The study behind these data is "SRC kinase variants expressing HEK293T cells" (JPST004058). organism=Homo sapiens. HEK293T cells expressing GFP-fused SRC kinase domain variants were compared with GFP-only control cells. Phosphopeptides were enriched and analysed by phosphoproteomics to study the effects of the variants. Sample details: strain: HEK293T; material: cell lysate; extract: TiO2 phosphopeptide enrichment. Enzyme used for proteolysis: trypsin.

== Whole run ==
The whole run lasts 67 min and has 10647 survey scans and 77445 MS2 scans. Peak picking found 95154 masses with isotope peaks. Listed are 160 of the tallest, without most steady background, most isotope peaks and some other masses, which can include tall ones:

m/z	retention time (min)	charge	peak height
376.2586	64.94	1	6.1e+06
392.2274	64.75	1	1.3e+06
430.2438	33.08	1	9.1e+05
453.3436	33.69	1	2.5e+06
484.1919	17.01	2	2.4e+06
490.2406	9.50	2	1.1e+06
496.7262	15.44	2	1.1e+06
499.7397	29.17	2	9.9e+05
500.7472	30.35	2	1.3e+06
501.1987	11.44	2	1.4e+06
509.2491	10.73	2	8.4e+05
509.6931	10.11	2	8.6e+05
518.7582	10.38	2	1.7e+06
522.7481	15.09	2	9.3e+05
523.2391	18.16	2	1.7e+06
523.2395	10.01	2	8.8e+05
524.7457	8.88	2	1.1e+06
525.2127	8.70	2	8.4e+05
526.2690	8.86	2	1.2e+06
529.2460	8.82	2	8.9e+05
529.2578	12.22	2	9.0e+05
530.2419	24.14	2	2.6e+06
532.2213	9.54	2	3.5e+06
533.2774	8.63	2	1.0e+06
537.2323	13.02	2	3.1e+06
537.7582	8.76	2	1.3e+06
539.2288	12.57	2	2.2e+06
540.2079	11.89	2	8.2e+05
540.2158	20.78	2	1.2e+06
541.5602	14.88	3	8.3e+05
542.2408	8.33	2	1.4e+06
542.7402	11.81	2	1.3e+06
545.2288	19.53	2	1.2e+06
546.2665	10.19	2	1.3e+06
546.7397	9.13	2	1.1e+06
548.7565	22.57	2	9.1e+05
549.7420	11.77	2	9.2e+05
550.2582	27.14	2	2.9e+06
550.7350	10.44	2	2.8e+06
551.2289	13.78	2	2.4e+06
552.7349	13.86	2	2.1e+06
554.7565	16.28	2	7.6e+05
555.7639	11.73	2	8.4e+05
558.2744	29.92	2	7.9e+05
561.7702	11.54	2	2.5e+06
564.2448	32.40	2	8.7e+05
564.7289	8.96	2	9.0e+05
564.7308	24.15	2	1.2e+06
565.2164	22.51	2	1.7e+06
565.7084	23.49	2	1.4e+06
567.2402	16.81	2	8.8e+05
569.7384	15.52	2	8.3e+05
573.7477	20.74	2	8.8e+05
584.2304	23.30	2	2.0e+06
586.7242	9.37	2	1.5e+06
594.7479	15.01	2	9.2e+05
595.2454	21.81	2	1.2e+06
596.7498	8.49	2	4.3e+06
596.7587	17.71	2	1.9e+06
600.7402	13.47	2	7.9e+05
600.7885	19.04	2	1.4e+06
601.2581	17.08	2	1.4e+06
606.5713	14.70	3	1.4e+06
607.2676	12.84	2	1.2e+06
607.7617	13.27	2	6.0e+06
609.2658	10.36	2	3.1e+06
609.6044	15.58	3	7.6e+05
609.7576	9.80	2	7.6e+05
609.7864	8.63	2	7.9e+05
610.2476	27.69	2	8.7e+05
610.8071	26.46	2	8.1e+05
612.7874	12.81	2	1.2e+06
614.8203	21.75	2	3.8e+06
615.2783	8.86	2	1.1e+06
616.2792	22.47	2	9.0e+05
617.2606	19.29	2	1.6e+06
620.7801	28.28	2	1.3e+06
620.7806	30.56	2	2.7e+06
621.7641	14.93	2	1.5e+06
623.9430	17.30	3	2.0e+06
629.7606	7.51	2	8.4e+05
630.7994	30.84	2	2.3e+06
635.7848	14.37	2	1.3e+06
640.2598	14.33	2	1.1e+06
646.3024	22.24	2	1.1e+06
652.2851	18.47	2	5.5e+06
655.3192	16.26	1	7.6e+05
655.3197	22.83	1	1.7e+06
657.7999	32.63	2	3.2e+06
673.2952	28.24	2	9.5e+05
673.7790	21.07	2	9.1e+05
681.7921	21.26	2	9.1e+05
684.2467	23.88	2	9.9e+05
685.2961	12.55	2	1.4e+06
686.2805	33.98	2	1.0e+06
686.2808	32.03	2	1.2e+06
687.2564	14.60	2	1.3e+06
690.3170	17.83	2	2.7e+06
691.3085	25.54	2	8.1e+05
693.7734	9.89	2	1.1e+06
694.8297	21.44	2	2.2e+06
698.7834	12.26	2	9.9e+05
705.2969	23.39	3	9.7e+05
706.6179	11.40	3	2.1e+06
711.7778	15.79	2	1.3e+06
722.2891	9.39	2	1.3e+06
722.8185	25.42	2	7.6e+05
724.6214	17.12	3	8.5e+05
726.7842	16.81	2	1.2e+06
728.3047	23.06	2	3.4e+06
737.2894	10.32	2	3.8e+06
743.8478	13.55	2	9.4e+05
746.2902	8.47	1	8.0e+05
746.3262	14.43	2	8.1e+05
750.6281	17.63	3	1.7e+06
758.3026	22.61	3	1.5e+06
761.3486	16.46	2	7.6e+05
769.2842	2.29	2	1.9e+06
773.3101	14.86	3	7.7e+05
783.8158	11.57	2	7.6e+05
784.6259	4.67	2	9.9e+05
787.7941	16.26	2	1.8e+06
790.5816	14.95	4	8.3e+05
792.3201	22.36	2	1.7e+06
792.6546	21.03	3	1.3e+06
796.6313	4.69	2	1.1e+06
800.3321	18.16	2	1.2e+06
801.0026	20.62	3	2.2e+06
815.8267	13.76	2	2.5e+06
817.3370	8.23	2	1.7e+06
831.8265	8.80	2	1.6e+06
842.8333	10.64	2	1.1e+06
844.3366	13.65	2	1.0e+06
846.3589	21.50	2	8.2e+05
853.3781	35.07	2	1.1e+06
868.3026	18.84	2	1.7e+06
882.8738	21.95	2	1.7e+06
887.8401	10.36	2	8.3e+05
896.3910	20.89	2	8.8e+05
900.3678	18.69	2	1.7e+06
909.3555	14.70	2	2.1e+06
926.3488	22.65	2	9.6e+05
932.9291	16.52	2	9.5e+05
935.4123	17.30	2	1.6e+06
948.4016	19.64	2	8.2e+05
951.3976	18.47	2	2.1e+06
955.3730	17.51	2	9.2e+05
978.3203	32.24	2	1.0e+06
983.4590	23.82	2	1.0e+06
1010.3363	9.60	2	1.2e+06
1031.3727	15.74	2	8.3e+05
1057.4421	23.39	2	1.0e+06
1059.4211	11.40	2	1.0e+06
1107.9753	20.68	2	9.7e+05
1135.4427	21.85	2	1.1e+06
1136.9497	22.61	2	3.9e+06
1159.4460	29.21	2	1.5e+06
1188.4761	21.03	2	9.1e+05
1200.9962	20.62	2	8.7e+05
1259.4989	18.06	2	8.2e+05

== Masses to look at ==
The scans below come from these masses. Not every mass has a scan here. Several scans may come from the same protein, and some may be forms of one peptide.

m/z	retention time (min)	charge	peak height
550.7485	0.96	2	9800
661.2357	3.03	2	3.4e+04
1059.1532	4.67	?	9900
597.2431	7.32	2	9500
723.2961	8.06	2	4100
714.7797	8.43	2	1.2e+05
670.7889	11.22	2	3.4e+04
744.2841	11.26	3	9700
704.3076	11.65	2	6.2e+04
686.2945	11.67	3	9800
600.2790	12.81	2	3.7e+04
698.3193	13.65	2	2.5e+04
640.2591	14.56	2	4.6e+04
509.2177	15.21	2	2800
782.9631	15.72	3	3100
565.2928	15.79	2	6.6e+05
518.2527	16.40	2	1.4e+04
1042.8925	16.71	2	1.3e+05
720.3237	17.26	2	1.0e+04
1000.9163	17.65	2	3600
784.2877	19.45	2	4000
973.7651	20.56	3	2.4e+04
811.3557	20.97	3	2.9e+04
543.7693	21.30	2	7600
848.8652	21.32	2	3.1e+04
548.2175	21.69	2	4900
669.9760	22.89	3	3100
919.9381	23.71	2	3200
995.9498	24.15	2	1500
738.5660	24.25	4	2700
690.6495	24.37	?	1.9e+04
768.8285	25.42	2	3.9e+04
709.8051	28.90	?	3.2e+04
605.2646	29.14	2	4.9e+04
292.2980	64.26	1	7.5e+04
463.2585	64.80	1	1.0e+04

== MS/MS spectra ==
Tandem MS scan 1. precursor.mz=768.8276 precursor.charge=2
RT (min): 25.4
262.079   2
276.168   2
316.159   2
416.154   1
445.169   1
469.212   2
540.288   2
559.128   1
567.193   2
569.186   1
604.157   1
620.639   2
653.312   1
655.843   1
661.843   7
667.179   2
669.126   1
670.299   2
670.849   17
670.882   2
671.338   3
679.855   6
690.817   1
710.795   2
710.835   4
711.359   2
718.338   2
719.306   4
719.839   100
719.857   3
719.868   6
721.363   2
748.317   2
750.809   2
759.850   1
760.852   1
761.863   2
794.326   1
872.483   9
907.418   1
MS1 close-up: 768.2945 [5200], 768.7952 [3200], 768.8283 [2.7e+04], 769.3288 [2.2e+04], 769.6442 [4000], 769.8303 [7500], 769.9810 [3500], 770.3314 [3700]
Assignments: y(8) = 872.483, y(3)-17 = 316.159, b(5)-98 = 567.193, prec-98^2 = 719.839
Candidate peptides:
#1 S[Phospho]RSSS[Phospho]PVTELASR: 0.25
#2 SRS[Phospho]SS[Phospho]PVTELASR: 0.10
#3 SRSS[Phospho]S[Phospho]PVTELASR: 0.10
Same sequence; the site is what is uncertain.
From: Serine/arginine repetitive matrix protein 2 (SRRM2, Q9UQ35), if the peptide is right

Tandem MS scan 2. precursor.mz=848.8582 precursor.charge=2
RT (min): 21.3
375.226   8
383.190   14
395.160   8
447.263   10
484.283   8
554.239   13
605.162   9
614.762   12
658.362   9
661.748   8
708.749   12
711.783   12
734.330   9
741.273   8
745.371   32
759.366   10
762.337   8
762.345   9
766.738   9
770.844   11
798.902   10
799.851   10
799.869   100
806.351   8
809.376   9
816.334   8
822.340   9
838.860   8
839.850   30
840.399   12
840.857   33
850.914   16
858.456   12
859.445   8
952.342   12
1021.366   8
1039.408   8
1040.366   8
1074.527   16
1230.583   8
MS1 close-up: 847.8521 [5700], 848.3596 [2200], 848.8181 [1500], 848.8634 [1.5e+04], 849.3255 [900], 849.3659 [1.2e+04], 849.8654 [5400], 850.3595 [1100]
Assignments: y(3) +VEK = 375.226, y(7) = 745.371, y(8) +L = 858.456, y(10) +SE = 1074.527, b(9) = 952.342, b(13)^2 = 661.748, y(12)-98 = 1230.583, b(8)-98 = 741.273, b(10)-18 = 1021.366, prec-98^2 = 799.869, prec-18^2 = 839.850, int PDAV = 383.190
Candidate peptides:
#1 SSGHS[Phospho]SSELSPDAVEK: 0.35
#2 SSGHSS[Phospho]SELSPDAVEK: 0.30
#3 SS[Phospho]GHSSSELSPDAVEK: 0.10
#4 S[Phospho]SGHSSSELSPDAVEK: 0.10
Same sequence; the site is what is uncertain.
From: Serine/arginine repetitive matrix protein 2 (SRRM2, Q9UQ35)

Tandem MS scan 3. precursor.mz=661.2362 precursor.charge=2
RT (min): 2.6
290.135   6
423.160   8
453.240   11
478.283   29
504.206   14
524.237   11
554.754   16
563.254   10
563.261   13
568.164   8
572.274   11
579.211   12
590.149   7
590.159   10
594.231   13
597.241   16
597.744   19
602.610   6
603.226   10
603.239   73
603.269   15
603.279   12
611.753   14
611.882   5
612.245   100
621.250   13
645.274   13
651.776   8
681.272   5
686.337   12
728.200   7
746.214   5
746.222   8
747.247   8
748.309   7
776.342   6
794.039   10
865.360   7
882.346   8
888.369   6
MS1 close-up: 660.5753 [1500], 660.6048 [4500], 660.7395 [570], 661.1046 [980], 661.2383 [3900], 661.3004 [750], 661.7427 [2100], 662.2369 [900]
Assignments: y(4) = 478.283, y(5) +S[Phospho] = 645.274, b(4) = 423.160, b(5) +S[Phospho] = 590.159, y(8)-98 = 888.369, b(6)-98 = 579.211, b(7)-98 = 746.214, prec-98^2 = 612.245
Candidate peptides:
#1 [Gln->pyro-Glu]-QSHSS[Phospho]SS[Phospho]PHPK: 0.55
#2 [Gln->pyro-Glu]-QSHSSS[Phospho]S[Phospho]PHPK: 0.20
#3 [Gln->pyro-Glu]-QSHS[Phospho]SSS[Phospho]PHPK: 0.15
Same sequence; the site is what is uncertain.
From: Serine/arginine repetitive matrix protein 2 (SRRM2, Q9UQ35)

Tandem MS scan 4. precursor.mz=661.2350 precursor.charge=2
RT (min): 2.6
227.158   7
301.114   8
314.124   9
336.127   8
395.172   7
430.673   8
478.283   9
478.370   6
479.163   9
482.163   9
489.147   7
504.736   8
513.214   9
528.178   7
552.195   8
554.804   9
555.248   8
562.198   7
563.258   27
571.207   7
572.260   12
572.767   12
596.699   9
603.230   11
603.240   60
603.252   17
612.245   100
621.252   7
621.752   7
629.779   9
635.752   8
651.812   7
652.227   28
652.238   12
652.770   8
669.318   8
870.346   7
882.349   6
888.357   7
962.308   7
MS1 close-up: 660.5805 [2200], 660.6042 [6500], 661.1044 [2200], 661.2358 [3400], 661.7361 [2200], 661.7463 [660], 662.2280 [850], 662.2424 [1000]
Assignments: y(4) = 478.283, y(9)^2 = 562.198, b(3) +[Gln->pyro-Glu]-QSH = 336.127, y(8)-98 = 888.357, y(9)-98^2 = 513.214, prec-98^2 = 612.245, prec-18^2 = 652.227, int SS[Phospho]PH = 489.147
Candidate peptides:
#1 [Gln->pyro-Glu]-QSHS[Phospho]SSS[Phospho]PHPK: 0.40
#2 [Gln->pyro-Glu]-QSHSS[Phospho]SS[Phospho]PHPK: 0.15
#3 [Gln->pyro-Glu]-QSHSSS[Phospho]S[Phospho]PHPK: 0.10
#4 [Gln->pyro-Glu]-QSHS[Phospho]S[Phospho]SSPHPK: 0.10
Same sequence; the site is what is uncertain.
From: Serine/arginine repetitive matrix protein 2 (SRRM2, Q9UQ35), if the peptide is right

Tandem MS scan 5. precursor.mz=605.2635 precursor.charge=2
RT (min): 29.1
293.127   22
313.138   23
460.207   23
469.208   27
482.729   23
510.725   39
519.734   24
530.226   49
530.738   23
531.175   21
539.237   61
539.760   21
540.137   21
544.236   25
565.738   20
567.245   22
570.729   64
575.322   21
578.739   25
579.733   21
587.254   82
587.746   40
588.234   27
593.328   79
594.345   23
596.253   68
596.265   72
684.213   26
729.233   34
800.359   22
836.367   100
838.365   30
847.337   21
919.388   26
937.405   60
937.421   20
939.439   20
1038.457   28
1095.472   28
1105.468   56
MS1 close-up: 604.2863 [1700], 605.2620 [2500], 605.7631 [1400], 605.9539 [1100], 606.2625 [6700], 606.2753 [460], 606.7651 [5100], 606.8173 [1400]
Assignments: y(5) = 593.328, y(6) +Y[Phospho] = 836.367, y(7) +T = 937.405, y(7)^2 = 469.208, y(8) +T = 1038.457, y(8)^2 = 519.734, y(9) +G = 1095.472, y(5)-18 = 575.322, y(7)-18 = 919.388, y(7)-18^2 = 460.207, y(8)-18^2 = 510.725, y(9)-18^2 = 539.237, prec-18^2 = 596.253
Candidate peptides:
#1 NGTTY[Phospho]EGIFK: 0.99
From: Ataxin-2-like protein (ATXN2L, Q8WWM7)

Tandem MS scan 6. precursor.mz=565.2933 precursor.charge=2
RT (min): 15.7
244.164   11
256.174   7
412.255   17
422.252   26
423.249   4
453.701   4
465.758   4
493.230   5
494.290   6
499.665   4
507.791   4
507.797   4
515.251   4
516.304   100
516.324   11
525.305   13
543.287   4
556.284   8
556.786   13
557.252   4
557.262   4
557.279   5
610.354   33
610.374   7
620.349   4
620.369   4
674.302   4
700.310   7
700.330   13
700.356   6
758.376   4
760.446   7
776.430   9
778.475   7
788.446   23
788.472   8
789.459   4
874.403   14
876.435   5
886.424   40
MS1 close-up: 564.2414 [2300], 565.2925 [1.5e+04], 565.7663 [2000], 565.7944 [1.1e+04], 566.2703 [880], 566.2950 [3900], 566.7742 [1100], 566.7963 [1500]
Assignments: y(2) +PK = 244.164, y(4) +PA = 412.255, y(6) +PT = 610.354, y(8) +PS[Phospho] = 874.403, b(2) +RV = 256.174, b(8) = 886.424, y(8)-98 = 776.430, b(4)-98 = 422.252, b(6)-98 = 620.349, b(6)-18 = 700.310, b(8)-98 = 788.446, prec-98^2 = 516.304, prec-18^2 = 556.284, prec-17^2 = 556.786
Candidate peptides:
#1 RVPS[Phospho]PTPAPK: 0.90
From: Serine/arginine repetitive matrix protein 2 (SRRM2, Q9UQ35)

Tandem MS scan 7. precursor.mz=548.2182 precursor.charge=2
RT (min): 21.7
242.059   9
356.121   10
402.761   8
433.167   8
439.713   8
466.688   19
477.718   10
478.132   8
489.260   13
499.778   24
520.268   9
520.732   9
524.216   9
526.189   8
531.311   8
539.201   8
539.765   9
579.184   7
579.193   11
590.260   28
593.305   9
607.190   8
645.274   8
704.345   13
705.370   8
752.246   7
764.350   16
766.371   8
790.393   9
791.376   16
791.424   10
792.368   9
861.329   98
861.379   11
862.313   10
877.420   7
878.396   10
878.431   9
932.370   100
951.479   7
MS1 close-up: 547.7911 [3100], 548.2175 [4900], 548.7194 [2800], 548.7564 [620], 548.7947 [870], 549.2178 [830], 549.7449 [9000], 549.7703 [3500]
Assignments: y(3) +WQR = 489.260, y(5) +Y[Phospho]E = 861.329, y(6) +A = 932.370, y(6)^2 = 466.688, b(3) +YAY[Phospho] = 478.132, b(4) +E = 607.190, a(4) = 579.184
Candidate peptides:
#1 YAY[Phospho]EWQR: 0.98
From: Synergin gamma (SYNRG, Q9UMZ2)

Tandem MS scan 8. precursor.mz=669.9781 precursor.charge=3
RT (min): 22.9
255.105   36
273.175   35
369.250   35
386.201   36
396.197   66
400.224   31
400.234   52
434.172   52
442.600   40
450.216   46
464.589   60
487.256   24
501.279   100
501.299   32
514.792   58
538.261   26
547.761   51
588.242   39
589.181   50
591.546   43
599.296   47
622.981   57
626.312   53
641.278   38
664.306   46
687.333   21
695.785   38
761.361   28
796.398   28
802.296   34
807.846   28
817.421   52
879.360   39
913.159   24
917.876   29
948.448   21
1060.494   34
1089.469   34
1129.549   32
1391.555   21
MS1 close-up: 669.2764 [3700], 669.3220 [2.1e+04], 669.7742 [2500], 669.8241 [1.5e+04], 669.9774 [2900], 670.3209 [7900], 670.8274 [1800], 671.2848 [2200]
Assignments: y(3) +PQR = 400.234, y(4) +T = 501.279, y(10) = 1129.549, b(4) = 386.201, b(5) +T = 487.256, b(8) +S[Phospho]PQ = 879.360, b(3)-18 = 255.105, b(13)-17 = 1391.555, prec-17^3 = 664.306
Candidate peptides:
#1 QGSITS[Phospho]PQANEQSVTPQR: 0.75
#2 QGSITSPQANEQS[Phospho]VTPQR: 0.10
Same sequence; the site is what is uncertain.
From: Serine/arginine repetitive matrix protein 2 (SRRM2, Q9UQ35)

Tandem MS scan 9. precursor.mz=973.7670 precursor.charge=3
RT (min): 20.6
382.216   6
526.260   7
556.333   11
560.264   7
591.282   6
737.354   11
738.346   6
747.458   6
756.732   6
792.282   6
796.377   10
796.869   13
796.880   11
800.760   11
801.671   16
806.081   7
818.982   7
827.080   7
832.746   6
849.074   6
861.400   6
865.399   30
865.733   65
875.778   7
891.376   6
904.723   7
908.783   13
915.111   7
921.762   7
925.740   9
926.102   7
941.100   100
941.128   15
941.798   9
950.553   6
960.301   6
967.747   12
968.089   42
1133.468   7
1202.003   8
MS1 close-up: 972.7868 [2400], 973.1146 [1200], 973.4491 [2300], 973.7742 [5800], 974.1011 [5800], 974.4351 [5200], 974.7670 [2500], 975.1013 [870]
Assignments: no ion series assigned
Candidate peptides: unassigned

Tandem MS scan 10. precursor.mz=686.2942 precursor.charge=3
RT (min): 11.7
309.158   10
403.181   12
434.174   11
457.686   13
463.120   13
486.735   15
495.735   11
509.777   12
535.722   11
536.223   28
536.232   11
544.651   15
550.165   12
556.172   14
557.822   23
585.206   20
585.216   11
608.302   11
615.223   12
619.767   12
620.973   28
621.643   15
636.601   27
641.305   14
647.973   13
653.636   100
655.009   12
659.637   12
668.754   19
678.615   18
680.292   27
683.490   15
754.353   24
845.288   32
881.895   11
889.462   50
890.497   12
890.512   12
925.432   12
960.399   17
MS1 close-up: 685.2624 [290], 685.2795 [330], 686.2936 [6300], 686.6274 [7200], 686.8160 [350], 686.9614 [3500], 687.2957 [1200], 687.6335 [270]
Assignments: y(9) = 889.462, y(12)^2 +S[Phospho]PK = 641.305, y(14)^2 +PE = 754.353, y(18)^2 = 960.399, b(5) = 550.165, b(12)^2 = 668.754, b(8)-98 = 845.288, b(10)-98^2 = 535.722, b(12)-98^2 = 619.767, prec-98^3 = 653.636, prec-18^3 = 680.292
Candidate peptides:
#1 HASSS[Phospho]PES[Phospho]PKPAPAPGSHR: 0.55
#2 HAS[Phospho]SSPES[Phospho]PKPAPAPGSHR: 0.20
#3 HASS[Phospho]SPES[Phospho]PKPAPAPGSHR: 0.15
Same sequence; the site is what is uncertain.
From: Serine/arginine repetitive matrix protein 2 (SRRM2, Q9UQ35)

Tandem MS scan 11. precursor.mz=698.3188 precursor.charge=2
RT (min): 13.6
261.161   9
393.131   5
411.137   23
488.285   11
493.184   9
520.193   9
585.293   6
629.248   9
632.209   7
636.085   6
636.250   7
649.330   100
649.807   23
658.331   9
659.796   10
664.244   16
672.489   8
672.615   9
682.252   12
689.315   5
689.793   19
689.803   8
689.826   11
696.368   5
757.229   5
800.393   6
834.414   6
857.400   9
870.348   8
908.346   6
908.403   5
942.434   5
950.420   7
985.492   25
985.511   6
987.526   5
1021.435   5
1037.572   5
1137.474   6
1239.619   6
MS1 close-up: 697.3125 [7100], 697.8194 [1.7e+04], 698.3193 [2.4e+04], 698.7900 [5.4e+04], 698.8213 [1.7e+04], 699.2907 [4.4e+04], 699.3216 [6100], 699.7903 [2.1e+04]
Assignments: y(4) = 488.285, y(9) = 985.492, b(3) +SRS[Phospho] = 411.137, b(6) +PSS = 682.252, b(8) +PE = 908.346, b(9) +L = 1021.435, y(6)-18 = 696.368, b(3)-18 = 393.131, b(6)-18 = 664.244, prec-98^2 = 649.330, prec-18^2 = 689.315, prec-17^2 = 689.803
Candidate peptides:
#1 SRS[Phospho]PSSPELNNK: 0.80
#2 S[Phospho]RSPSSPELNNK: 0.10
Same sequence; the site is what is uncertain.
From: Serine/arginine repetitive matrix protein 2 (SRRM2, Q9UQ35)

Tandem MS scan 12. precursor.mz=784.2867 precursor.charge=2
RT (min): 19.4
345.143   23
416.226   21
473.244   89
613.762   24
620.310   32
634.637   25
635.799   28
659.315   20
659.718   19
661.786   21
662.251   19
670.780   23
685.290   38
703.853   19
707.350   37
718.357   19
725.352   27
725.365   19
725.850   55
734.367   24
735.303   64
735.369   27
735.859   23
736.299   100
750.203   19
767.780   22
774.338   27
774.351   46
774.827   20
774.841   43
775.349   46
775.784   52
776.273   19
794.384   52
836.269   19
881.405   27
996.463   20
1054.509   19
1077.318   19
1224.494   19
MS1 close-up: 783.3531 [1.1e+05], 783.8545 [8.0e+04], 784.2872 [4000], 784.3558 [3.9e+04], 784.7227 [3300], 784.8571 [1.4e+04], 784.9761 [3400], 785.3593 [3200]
Assignments: y(4) = 416.226, y(5) +G = 473.244, y(6) +F = 620.310, y(7) +S = 707.350, y(8) +S = 794.384, y(9) +S = 881.405, y(12)-98 = 1224.494, b(9)-18 = 1077.318, prec-98^2 = 735.303, prec-17^2 = 775.784
Candidate peptides:
#1 MNS[Phospho]C[Carbamidomethyl]NSSSFGPSGR: 0.90
#2 MNSC[Carbamidomethyl]NS[Phospho]SSFGPSGR: 0.05
Same sequence; the site is what is uncertain.
From: Homeobox protein Hox-B6 (HOXB6, P17509)

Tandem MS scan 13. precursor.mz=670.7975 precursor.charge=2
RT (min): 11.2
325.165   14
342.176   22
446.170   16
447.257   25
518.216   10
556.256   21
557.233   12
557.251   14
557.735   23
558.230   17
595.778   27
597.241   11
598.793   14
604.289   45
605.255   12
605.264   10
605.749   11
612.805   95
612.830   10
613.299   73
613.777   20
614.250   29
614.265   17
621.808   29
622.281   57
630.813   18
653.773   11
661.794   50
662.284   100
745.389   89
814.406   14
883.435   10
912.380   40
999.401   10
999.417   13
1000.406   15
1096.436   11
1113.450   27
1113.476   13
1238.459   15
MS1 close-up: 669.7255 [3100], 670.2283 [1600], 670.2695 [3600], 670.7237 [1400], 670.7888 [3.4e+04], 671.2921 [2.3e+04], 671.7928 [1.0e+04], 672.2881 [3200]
Assignments: y(5) = 447.257, y(8) +PNS = 745.389, y(9) +S[Phospho] = 912.380, y(10) +S = 999.417, y(11) +N = 1113.450, y(11)^2 = 557.233, y(12)^2 +N = 614.250, b(3) +LNN = 342.176, y(9)-98 = 814.406, y(11)-17 = 1096.436, y(12)-18^2 = 605.255, y(12)-17^2 = 605.749, prec-98^2 = 621.808, prec-18^2 = 661.794, prec-17^2 = 662.284
Candidate peptides:
#1 LNNSS[Phospho]PNSSGGVK: 0.98
From: RNA polymerase II elongation factor ELL2 (ELL2, O00472)

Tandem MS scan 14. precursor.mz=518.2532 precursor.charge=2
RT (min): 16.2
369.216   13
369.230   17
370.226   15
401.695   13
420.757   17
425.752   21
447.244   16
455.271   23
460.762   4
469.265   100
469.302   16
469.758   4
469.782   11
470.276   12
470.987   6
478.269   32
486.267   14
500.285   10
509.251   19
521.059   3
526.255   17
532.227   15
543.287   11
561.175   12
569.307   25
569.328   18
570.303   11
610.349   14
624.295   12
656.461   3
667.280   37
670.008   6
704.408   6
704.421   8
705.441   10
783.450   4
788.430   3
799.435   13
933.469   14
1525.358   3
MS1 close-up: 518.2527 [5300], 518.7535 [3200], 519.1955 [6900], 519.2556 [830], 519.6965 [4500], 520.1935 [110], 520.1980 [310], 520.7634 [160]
Assignments: y(3) +PPR = 369.230, b(4) = 486.267, b(5) +T[Phospho] = 667.280, y(4)-18 = 532.227, y(6)-17^2 = 401.695, b(5)-98 = 569.307, prec-98^2 = 469.265, prec-18^2 = 509.251
Candidate peptides:
#1 DTLRT[Phospho]PPR: 0.70
#2 DT[Phospho]LRTPPR: 0.15
Same sequence; the site is what is uncertain.
From: Serine/arginine repetitive matrix protein 2 (SRRM2, Q9UQ35)

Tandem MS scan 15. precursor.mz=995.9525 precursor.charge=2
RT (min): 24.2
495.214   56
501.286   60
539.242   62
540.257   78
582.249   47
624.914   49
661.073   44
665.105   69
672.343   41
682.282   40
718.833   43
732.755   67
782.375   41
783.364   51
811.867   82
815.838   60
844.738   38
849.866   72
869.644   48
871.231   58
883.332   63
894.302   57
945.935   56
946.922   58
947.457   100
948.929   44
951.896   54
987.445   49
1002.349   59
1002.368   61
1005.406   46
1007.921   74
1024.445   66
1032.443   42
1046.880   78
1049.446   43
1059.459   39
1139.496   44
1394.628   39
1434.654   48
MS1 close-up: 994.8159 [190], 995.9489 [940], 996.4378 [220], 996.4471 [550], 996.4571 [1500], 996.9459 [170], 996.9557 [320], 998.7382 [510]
Assignments: y(4) = 501.286, y(8) = 1024.445, y(12) = 1434.654, y(14)^2 +TS = 811.867, b(8) = 782.375, b(6)-18 = 539.242, prec-17^2 = 987.445
Candidate peptides:
#1 [Gln->pyro-Glu]-QGSITSPQANEQS[Phospho]VTPQR: 0.75
#2 [Gln->pyro-Glu]-QGSITSPQANEQSVT[Phospho]PQR: 0.10
Same sequence; the site is what is uncertain.
From: Serine/arginine repetitive matrix protein 2 (SRRM2, Q9UQ35)

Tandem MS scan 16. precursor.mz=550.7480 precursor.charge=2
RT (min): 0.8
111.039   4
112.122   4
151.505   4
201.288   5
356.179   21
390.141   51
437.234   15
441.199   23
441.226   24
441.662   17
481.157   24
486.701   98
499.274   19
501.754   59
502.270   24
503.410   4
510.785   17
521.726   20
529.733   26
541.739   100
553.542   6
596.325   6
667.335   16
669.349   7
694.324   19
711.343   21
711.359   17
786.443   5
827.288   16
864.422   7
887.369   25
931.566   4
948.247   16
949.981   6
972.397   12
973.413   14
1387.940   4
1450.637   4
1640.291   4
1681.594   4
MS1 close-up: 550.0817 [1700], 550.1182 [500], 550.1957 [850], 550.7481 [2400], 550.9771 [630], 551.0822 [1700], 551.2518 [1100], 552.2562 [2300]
Assignments: y(2) +Y[Phospho]K = 390.141, y(6) = 887.369, b(4) = 499.274, b(5) +P = 596.325, b(6) +D = 711.359, b(6)^2 = 356.179, b(6)-17 = 694.324, prec-98^2 = 501.754, prec-18^2 = 541.739
Candidate peptides:
#1 RGERPDY[Phospho]K: 0.95
From: Serine/arginine repetitive matrix protein 2 (SRRM2, Q9UQ35)

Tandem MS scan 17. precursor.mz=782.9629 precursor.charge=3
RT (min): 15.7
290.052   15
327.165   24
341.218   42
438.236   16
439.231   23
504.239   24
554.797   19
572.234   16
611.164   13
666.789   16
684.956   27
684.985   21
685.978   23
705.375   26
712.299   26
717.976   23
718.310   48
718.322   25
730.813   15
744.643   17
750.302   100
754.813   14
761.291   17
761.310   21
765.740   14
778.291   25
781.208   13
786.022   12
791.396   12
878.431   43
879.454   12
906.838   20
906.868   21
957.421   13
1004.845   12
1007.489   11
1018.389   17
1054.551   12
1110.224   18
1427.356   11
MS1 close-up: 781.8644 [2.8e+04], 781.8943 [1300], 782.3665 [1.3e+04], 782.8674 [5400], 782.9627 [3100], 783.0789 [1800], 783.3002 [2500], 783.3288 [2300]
Assignments: y(3) +PPK = 341.218, y(7) = 791.396, y(8) +S = 878.431, y(9) +E = 1007.489, y(9)^2 = 504.239, y(16)^2 = 906.838, b(7) = 761.291, y(19)-98^2 = 1018.389, b(11)-18^2 = 611.164, prec-98^3 = 750.302
Candidate peptides:
#1 GRGPS[Phospho]PEGS[Phospho]S[Phospho]STESSPEHPPK: 0.25
#2 GRGPS[Phospho]PEGSS[Phospho]S[Phospho]TESSPEHPPK: 0.25
#3 GRGPS[Phospho]PEGS[Phospho]SS[Phospho]TESSPEHPPK: 0.20
#4 GRGPS[Phospho]PEGSS[Phospho]ST[Phospho]ESSPEHPPK: 0.05
Same sequence; the site is what is uncertain.
From: Serine/arginine repetitive matrix protein 2 (SRRM2, Q9UQ35), if the peptide is right

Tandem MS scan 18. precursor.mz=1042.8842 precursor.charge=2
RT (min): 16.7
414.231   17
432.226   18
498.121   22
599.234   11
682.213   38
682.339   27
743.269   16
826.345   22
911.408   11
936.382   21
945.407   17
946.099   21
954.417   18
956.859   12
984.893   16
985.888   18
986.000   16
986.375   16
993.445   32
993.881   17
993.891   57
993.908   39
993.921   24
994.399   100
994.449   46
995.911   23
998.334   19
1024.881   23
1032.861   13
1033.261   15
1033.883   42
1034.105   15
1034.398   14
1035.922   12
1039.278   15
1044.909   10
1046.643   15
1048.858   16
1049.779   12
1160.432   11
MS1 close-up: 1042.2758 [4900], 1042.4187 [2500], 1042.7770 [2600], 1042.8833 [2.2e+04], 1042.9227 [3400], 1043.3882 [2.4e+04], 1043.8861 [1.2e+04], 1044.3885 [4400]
Assignments: y(4) = 432.226, y(5) +S[Phospho] = 599.234, y(7) +GS = 743.269, y(17)^2 = 956.859, b(5) = 498.121, b(7) +PS = 682.213, y(18)-98^2 = 936.382, prec-98^2 = 993.891, prec-18^2 = 1033.883, prec-98^2 M+1 = 994.399
Candidate peptides:
#1 DGS[Phospho]GTPSRHS[Phospho]LSGSS[Phospho]PGMK: 0.10
#2 DGS[Phospho]GTPSRHSLS[Phospho]GSS[Phospho]PGMK: 0.10
#3 DGS[Phospho]GTPSRHSLSGS[Phospho]S[Phospho]PGMK: 0.10
#4 DGS[Phospho]GTPS[Phospho]RHSLSGSS[Phospho]PGMK: 0.05
Same sequence; the site is what is uncertain.
From: Serine/arginine repetitive matrix protein 2 (SRRM2, Q9UQ35), if the peptide is right

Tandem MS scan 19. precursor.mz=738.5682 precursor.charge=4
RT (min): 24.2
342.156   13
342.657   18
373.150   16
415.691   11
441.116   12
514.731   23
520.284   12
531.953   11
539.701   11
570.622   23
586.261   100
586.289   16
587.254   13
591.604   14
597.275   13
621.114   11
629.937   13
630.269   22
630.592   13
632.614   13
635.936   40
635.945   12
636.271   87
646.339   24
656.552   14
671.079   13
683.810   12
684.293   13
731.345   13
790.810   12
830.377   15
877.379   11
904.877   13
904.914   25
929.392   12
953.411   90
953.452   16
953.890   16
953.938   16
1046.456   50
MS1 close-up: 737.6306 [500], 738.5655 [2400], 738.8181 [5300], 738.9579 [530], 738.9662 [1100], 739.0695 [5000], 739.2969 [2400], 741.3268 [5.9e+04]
Assignments: y(6) = 646.339, y(16)^2 = 904.877, y(17)^2 +P = 953.411, y(17)^3 = 635.936, b(6) = 586.261, b(7)^2 +P = 342.156, b(8) +F = 830.377, b(8)^2 = 415.691, b(10) +SE = 1046.456, b(10)-18^2 = 514.731, y(17)^3 M+1 = 636.271
Candidate peptides:
#1 RGEGDAPFSEPGTTSTQRPS[Phospho]S[Phospho]PETATK: 0.15
#2 RGEGDAPFSEPGTTS[Phospho]TQRPSS[Phospho]PETATK: 0.15
#3 RGEGDAPFSEPGTT[Phospho]STQRPSS[Phospho]PETATK: 0.05
#4 RGEGDAPFSEPGT[Phospho]TSTQRPSS[Phospho]PETATK: 0.05
Same sequence; the site is what is uncertain.
From: Serine/arginine repetitive matrix protein 2 (SRRM2, Q9UQ35), if the peptide is right

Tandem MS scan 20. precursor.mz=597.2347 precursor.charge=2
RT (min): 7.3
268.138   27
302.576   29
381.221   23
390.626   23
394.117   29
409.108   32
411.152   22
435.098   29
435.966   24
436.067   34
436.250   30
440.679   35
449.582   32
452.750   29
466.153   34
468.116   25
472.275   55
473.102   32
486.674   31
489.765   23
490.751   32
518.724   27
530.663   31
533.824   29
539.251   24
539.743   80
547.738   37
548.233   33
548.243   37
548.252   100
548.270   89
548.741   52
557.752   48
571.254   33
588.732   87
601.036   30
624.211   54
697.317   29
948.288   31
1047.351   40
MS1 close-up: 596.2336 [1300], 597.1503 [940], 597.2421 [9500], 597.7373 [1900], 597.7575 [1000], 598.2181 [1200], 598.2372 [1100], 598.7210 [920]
Assignments: y(4) = 472.275, b(8) = 948.288, b(9) +V = 1047.351, b(3)-17 = 394.117, b(6)-98 = 624.211, prec-98^2 = 548.243, prec-17^2 = 588.732
Candidate peptides:
#1 S[Phospho]RSGSS[Phospho]PEVK: 0.35
#2 SRSGS[Phospho]S[Phospho]PEVK: 0.20
#3 SRS[Phospho]GSS[Phospho]PEVK: 0.15
#4 S[Phospho]RSGS[Phospho]SPEVK: 0.05
Same sequence; the site is what is uncertain.
From: Serine/arginine repetitive matrix protein 2 (SRRM2, Q9UQ35), if the peptide is right

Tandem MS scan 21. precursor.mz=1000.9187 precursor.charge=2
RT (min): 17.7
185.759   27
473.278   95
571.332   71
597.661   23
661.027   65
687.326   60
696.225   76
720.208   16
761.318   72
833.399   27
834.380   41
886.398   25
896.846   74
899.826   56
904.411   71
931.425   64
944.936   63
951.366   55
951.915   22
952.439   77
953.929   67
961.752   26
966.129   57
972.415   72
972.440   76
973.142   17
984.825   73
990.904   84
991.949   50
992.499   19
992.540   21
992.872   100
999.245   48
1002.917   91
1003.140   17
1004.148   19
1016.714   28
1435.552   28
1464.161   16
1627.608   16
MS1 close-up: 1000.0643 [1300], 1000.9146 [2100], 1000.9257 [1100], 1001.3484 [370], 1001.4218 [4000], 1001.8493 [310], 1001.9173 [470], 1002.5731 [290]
Assignments: y(7) = 834.380, y(8) +P = 931.425, b(7) = 687.326, b(10)-98 = 972.415, prec-98^2 = 951.915
Candidate peptides:
#1 LPQSSSSESS[Phospho]PPSPQPT[Phospho]K: 0.10
#2 LPQSSSSES[Phospho]SPPSPQPT[Phospho]K: 0.10
#3 LPQS[Phospho]SSSESSPPSPQPT[Phospho]K: 0.05
#4 LPQSSSS[Phospho]ESSPPSPQPT[Phospho]K: 0.05
Same sequence; the site is what is uncertain.
From: Serine/arginine repetitive matrix protein 2 (SRRM2, Q9UQ35), if the peptide is right

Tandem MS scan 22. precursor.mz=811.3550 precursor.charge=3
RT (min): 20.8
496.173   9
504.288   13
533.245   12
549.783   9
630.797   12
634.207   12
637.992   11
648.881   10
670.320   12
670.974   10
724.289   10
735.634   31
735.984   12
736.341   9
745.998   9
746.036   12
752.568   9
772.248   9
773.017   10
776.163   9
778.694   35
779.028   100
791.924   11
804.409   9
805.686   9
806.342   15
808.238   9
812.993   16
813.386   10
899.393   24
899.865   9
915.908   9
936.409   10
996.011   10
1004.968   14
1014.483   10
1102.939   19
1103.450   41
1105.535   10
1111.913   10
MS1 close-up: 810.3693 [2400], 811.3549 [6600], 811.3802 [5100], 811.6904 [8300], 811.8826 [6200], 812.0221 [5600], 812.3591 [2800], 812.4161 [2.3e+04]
Assignments: y(4) = 504.288, y(12)^2 = 724.289, y(15)^2 +PPR = 899.393, y(18)^2 +PET[Phospho] = 1102.939, y(18)^3 = 735.634, b(16)-98^2 = 915.908, prec-98^3 = 778.694, prec-17^3 = 805.686, y(18)^2 M+1 = 1103.450
Candidate peptides:
#1 VKPET[Phospho]PPRQSHS[Phospho]GSIS[Phospho]PYPK: 0.20
#2 VKPET[Phospho]PPRQS[Phospho]HSGSIS[Phospho]PYPK: 0.10
#3 VKPET[Phospho]PPRQSHSGS[Phospho]IS[Phospho]PYPK: 0.05
Same sequence; the site is what is uncertain.
From: Serine/arginine repetitive matrix protein 2 (SRRM2, Q9UQ35), if the peptide is right

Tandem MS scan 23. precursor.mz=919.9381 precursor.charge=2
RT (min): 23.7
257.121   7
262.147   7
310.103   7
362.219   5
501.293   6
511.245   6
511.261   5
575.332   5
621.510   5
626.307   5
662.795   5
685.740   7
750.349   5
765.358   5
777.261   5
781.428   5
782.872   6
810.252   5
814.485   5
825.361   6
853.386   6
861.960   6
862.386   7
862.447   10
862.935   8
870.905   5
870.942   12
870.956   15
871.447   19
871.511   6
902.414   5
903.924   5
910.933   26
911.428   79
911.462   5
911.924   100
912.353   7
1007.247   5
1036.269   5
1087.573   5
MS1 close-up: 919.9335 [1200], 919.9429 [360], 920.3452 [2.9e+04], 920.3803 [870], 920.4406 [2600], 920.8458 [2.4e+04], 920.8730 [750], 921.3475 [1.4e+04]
Assignments: y(2) +SR = 262.147, y(7) = 814.485, y(10) +ADS = 1087.573, b(2) +QQ = 257.121, y(15)-18^2 = 782.872, b(5)-17 = 511.245, prec-98^2 = 870.942, prec-18^2 = 910.933, prec-17^2 = 911.428, prec-98^2 M+1 = 871.447, prec-17^2 M+1 = 911.924
Candidate peptides:
#1 QQSIAGS[Phospho]ADSKPIDVSR: 0.65
#2 QQS[Phospho]IAGSADSKPIDVSR: 0.15
#3 QQSIAGSADS[Phospho]KPIDVSR: 0.05
Same sequence; the site is what is uncertain.
From: Aminoacyl tRNA synthase complex-interacting multifunctional protein 1 (AIMP1, Q12904)

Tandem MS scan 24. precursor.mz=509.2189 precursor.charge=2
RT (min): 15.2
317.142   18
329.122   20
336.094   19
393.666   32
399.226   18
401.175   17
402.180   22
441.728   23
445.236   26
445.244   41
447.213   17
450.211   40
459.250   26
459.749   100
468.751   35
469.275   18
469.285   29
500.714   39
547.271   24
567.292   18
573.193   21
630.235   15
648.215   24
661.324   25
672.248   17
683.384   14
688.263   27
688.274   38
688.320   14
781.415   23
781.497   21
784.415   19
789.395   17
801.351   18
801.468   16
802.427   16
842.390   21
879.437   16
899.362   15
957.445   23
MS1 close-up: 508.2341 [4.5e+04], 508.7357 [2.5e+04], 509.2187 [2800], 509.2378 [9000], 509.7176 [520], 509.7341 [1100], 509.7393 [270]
Assignments: y(4) = 445.244, y(5) +Y[Phospho] = 688.274, y(6) +L = 801.351, y(6)^2 = 401.175, b(4) = 573.193, y(7)-17 = 899.362, prec-17^2 = 500.714
Candidate peptides:
#1 TDLY[Phospho]PNSK: 0.90
From: Nucleolus and neural progenitor protein (NEPRO, Q6NW34)

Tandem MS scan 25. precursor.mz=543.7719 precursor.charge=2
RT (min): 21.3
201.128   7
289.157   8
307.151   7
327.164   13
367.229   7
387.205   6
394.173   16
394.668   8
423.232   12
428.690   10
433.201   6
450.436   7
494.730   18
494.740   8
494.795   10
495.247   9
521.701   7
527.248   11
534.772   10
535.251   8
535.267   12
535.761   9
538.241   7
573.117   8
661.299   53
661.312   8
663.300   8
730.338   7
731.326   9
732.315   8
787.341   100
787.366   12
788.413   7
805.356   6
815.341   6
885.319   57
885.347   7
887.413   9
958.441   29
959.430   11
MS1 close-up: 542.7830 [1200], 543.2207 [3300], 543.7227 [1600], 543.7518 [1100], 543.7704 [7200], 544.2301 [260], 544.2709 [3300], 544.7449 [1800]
Assignments: y(2) +NR = 289.157, y(6) = 887.413, y(7) +A = 958.441, b(4)-18 = 538.241, prec-18^2 = 534.772, prec-17^2 = 535.251
Candidate peptides:
#1 KAY[Phospho]IEINR: 0.90
From: Zinc finger protein 638 (ZNF638, Q14966)

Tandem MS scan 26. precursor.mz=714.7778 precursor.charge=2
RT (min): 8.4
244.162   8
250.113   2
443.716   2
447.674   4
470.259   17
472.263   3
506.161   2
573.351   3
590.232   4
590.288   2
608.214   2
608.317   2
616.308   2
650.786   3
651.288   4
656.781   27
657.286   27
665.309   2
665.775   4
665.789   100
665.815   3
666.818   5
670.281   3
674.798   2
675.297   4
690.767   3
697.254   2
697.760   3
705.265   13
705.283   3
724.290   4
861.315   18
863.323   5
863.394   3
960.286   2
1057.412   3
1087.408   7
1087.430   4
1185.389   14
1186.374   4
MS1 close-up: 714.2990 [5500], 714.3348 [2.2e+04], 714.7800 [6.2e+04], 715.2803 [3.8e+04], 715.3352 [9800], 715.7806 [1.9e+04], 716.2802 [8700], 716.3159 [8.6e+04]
Assignments: y(2) +PK = 244.162, y(4) +PE = 470.259, y(6) +SS[Phospho] = 724.290, y(10)^2 = 608.214, b(5) = 590.232, b(6) +D = 705.265, b(10) = 1185.389, b(8)-98 = 861.315, b(10)-98 = 1087.408, prec-98^2 = 665.789
Candidate peptides:
#1 GRSEC[Carbamidomethyl]DSS[Phospho]PEPK: 0.75
#2 GRSEC[Carbamidomethyl]DS[Phospho]SPEPK: 0.15
Same sequence; the site is what is uncertain.
From: Serine/arginine repetitive matrix protein 2 (SRRM2, Q9UQ35)

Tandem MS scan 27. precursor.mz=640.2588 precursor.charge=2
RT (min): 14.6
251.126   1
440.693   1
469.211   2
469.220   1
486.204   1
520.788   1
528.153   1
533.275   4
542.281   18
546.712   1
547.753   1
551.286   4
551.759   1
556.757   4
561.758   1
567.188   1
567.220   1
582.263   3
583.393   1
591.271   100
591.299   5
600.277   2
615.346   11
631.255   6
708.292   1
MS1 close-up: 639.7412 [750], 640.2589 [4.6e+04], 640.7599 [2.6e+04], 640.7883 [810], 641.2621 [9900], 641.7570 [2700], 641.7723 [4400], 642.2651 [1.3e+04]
Assignments: y(5) = 615.346, y(9)-98^2 = 547.753, b(5)-98 = 567.188, prec-98^2 = 591.271, prec-18^2 = 631.255
Candidate peptides:
#1 SS[Phospho]RSS[Phospho]PELTR: 0.20
#2 SSRS[Phospho]S[Phospho]PELTR: 0.15
#3 S[Phospho]SRSS[Phospho]PELTR: 0.15
Same sequence; the site is what is uncertain.
From: Serine/arginine repetitive matrix protein 2 (SRRM2, Q9UQ35), if the peptide is right

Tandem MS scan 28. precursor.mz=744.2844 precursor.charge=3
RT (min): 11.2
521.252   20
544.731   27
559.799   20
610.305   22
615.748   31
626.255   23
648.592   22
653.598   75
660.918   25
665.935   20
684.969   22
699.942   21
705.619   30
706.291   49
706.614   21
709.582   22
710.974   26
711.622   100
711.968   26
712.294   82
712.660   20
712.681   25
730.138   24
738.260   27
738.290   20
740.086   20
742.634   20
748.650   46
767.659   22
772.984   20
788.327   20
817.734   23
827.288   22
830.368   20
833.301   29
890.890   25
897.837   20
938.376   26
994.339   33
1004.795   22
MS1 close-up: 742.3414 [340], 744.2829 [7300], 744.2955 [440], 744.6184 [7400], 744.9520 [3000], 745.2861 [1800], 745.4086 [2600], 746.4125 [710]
Assignments: no ion series assigned
Candidate peptides: unknown

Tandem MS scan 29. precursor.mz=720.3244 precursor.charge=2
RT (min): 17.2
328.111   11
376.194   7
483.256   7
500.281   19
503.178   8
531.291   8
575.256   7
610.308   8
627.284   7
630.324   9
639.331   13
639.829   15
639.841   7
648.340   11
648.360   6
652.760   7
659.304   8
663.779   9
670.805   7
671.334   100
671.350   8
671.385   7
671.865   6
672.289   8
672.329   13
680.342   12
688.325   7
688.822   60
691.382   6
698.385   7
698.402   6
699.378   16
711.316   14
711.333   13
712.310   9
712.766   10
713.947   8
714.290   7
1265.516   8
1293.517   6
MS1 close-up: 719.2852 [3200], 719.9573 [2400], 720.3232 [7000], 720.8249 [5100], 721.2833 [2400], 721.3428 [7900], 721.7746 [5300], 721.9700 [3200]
Assignments: y(4) = 500.281, y(6) +PT = 698.385, b(5) = 575.256, b(11) = 1265.516, y(4)-17 = 483.256, prec-98^2 = 671.334, prec-64^2 = 688.325, prec-18^2 = 711.316
Candidate peptides:
#1 SRPSM[Oxidation]S[Phospho]PTPLDR: 0.45
From: Serine/arginine repetitive matrix protein 2 (SRRM2, Q9UQ35), if the peptide is right

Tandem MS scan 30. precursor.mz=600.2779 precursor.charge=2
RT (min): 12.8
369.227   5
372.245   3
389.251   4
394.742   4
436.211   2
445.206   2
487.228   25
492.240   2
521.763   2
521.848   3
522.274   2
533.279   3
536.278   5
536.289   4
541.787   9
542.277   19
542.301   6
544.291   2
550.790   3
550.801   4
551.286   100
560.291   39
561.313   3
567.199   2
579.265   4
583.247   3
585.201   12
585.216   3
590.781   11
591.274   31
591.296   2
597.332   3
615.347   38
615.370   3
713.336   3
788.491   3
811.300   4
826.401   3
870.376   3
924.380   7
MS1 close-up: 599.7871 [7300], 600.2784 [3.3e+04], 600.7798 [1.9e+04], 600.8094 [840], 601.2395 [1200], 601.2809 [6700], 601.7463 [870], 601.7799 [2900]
Assignments: y(3) +LTR = 389.251, y(5) +PE = 615.347, b(5) = 585.201, b(7) +PE = 811.300, b(8) +L = 924.380, y(5)-18 = 597.332, b(5)-98 = 487.228, b(5)-18 = 567.199, b(8)-98 = 826.401, prec-98^2 = 551.286, prec-18^2 = 591.274
Candidate peptides:
#1 SSRSS[Phospho]PELTR: 0.80
From: Serine/arginine repetitive matrix protein 2 (SRRM2, Q9UQ35), if the peptide is right

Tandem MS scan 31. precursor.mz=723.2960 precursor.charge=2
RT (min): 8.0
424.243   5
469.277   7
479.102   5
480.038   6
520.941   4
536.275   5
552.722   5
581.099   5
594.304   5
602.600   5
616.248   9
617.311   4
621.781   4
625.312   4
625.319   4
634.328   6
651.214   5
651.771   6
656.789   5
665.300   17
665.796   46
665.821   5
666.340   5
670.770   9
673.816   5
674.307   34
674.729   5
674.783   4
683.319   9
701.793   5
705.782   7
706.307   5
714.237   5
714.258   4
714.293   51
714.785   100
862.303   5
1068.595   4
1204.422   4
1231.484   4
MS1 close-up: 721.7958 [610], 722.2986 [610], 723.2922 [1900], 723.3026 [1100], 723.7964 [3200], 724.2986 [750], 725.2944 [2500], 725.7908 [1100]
Assignments: y(4) = 469.277, y(6)-98 = 625.319, b(6)-98 = 625.312, b(10)-98^2 = 552.722, prec-98^2 = 674.307, prec-18^2 = 714.293, prec-17^2 = 714.785
Candidate peptides:
#1 QS[Phospho]PSRSSS[Phospho]PQPK: 0.30
#2 QSPS[Phospho]RSSS[Phospho]PQPK: 0.15
#3 QSPSRS[Phospho]SS[Phospho]PQPK: 0.10
#4 QS[Phospho]PSRSS[Phospho]SPQPK: 0.10
Same sequence; the site is what is uncertain.
From: Serine/arginine repetitive matrix protein 2 (SRRM2, Q9UQ35), if the peptide is right

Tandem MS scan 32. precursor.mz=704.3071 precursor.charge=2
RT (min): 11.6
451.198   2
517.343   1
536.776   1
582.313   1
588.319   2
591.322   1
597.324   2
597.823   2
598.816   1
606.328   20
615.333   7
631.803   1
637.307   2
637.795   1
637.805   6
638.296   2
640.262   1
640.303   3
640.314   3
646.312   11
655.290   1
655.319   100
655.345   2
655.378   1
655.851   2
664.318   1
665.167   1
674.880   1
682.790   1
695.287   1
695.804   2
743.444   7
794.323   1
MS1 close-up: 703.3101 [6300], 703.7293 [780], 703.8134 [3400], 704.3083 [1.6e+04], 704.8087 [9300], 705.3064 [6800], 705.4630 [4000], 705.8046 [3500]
Assignments: y(4) = 517.343, y(6) +PE = 743.444, b(5) = 665.167, prec-98^2 = 655.319, prec-18^2 = 695.287, prec-17^2 = 695.804
Candidate peptides:
#1 S[Phospho]SRSS[Phospho]PELTRK: 0.20
#2 SS[Phospho]RSS[Phospho]PELTRK: 0.15
#3 SSRS[Phospho]S[Phospho]PELTRK: 0.10
Same sequence; the site is what is uncertain.
From: Serine/arginine repetitive matrix protein 2 (SRRM2, Q9UQ35), if the peptide is right

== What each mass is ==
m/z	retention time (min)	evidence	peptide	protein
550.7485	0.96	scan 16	RGERPDY[Phospho]K	SRRM2
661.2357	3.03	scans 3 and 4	[Gln->pyro-Glu]-QSHSS[Phospho]SS[Phospho]PHPK (site uncertain)	SRRM2
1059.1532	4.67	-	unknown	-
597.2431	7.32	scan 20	S[Phospho]RSGSS[Phospho]PEVK (only a guess)	SRRM2, if the peptide is right
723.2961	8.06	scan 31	QS[Phospho]PSRSSS[Phospho]PQPK (only a guess)	SRRM2, if the peptide is right
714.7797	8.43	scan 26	GRSEC[Carbamidomethyl]DSS[Phospho]PEPK (site uncertain)	SRRM2
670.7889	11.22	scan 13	LNNSS[Phospho]PNSSGGVK	ELL2
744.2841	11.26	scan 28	unknown	-
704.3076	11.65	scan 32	S[Phospho]SRSS[Phospho]PELTRK (only a guess)	SRRM2, if the peptide is right
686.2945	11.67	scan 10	HASSS[Phospho]PES[Phospho]PKPAPAPGSHR (site uncertain)	SRRM2
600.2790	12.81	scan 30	SSRSS[Phospho]PELTR (uncertain)	SRRM2, if the peptide is right
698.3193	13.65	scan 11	SRS[Phospho]PSSPELNNK (site uncertain)	SRRM2
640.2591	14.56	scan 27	SS[Phospho]RSS[Phospho]PELTR (only a guess)	SRRM2, if the peptide is right
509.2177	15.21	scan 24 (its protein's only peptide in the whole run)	TDLY[Phospho]PNSK	NEPRO (rests on one peptide)
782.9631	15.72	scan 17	GRGPS[Phospho]PEGS[Phospho]S[Phospho]STESSPEHPPK (only a guess)	SRRM2, if the peptide is right
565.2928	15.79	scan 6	RVPS[Phospho]PTPAPK	SRRM2
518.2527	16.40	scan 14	DTLRT[Phospho]PPR (site uncertain)	SRRM2
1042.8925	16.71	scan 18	DGS[Phospho]GTPSRHS[Phospho]LSGSS[Phospho]PGMK (only a guess)	SRRM2, if the peptide is right
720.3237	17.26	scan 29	SRPSM[Oxidation]S[Phospho]PTPLDR (only a guess)	SRRM2, if the peptide is right
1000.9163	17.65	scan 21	LPQSSSSESS[Phospho]PPSPQPT[Phospho]K (only a guess)	SRRM2, if the peptide is right
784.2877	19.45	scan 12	MNS[Phospho]C[Carbamidomethyl]NSSSFGPSGR (site uncertain)	HOXB6
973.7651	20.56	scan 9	unknown	-
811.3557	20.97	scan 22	VKPET[Phospho]PPRQSHS[Phospho]GSIS[Phospho]PYPK (only a guess)	SRRM2, if the peptide is right
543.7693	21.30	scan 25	KAY[Phospho]IEINR	ZNF638
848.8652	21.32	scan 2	SSGHS[Phospho]SSELSPDAVEK (site uncertain)	SRRM2
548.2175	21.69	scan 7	YAY[Phospho]EWQR	SYNRG
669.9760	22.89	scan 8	QGSITS[Phospho]PQANEQSVTPQR (site uncertain)	SRRM2
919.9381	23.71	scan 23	QQSIAGS[Phospho]ADSKPIDVSR (site uncertain)	AIMP1
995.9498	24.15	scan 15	[Gln->pyro-Glu]-QGSITSPQANEQS[Phospho]VTPQR (site uncertain)	SRRM2
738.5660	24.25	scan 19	RGEGDAPFSEPGTTSTQRPS[Phospho]S[Phospho]PETATK (only a guess)	SRRM2, if the peptide is right
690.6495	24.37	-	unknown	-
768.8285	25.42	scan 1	S[Phospho]RSSS[Phospho]PVTELASR (only a guess)	SRRM2, if the peptide is right
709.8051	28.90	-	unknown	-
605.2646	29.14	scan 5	NGTTY[Phospho]EGIFK	ATXN2L
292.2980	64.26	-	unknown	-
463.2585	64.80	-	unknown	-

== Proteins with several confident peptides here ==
- Scans 2, 3, 6, 8, 10, 11, 14, 15, 16 and 26: 9 peptides of Serine/arginine repetitive matrix protein 2 (SRRM2, Q9UQ35). These scans cover residues 30-37, 433-451, 833-843, 852-869, 1204-1211, 1378-1393, 1476-1487, 1497-1508 and 2578-2587 of its 2752 residues. Scans 1, 4, 17, 18, 19, 20, 21, 22, 27, 29, 30, 31 and 32 may belong here too.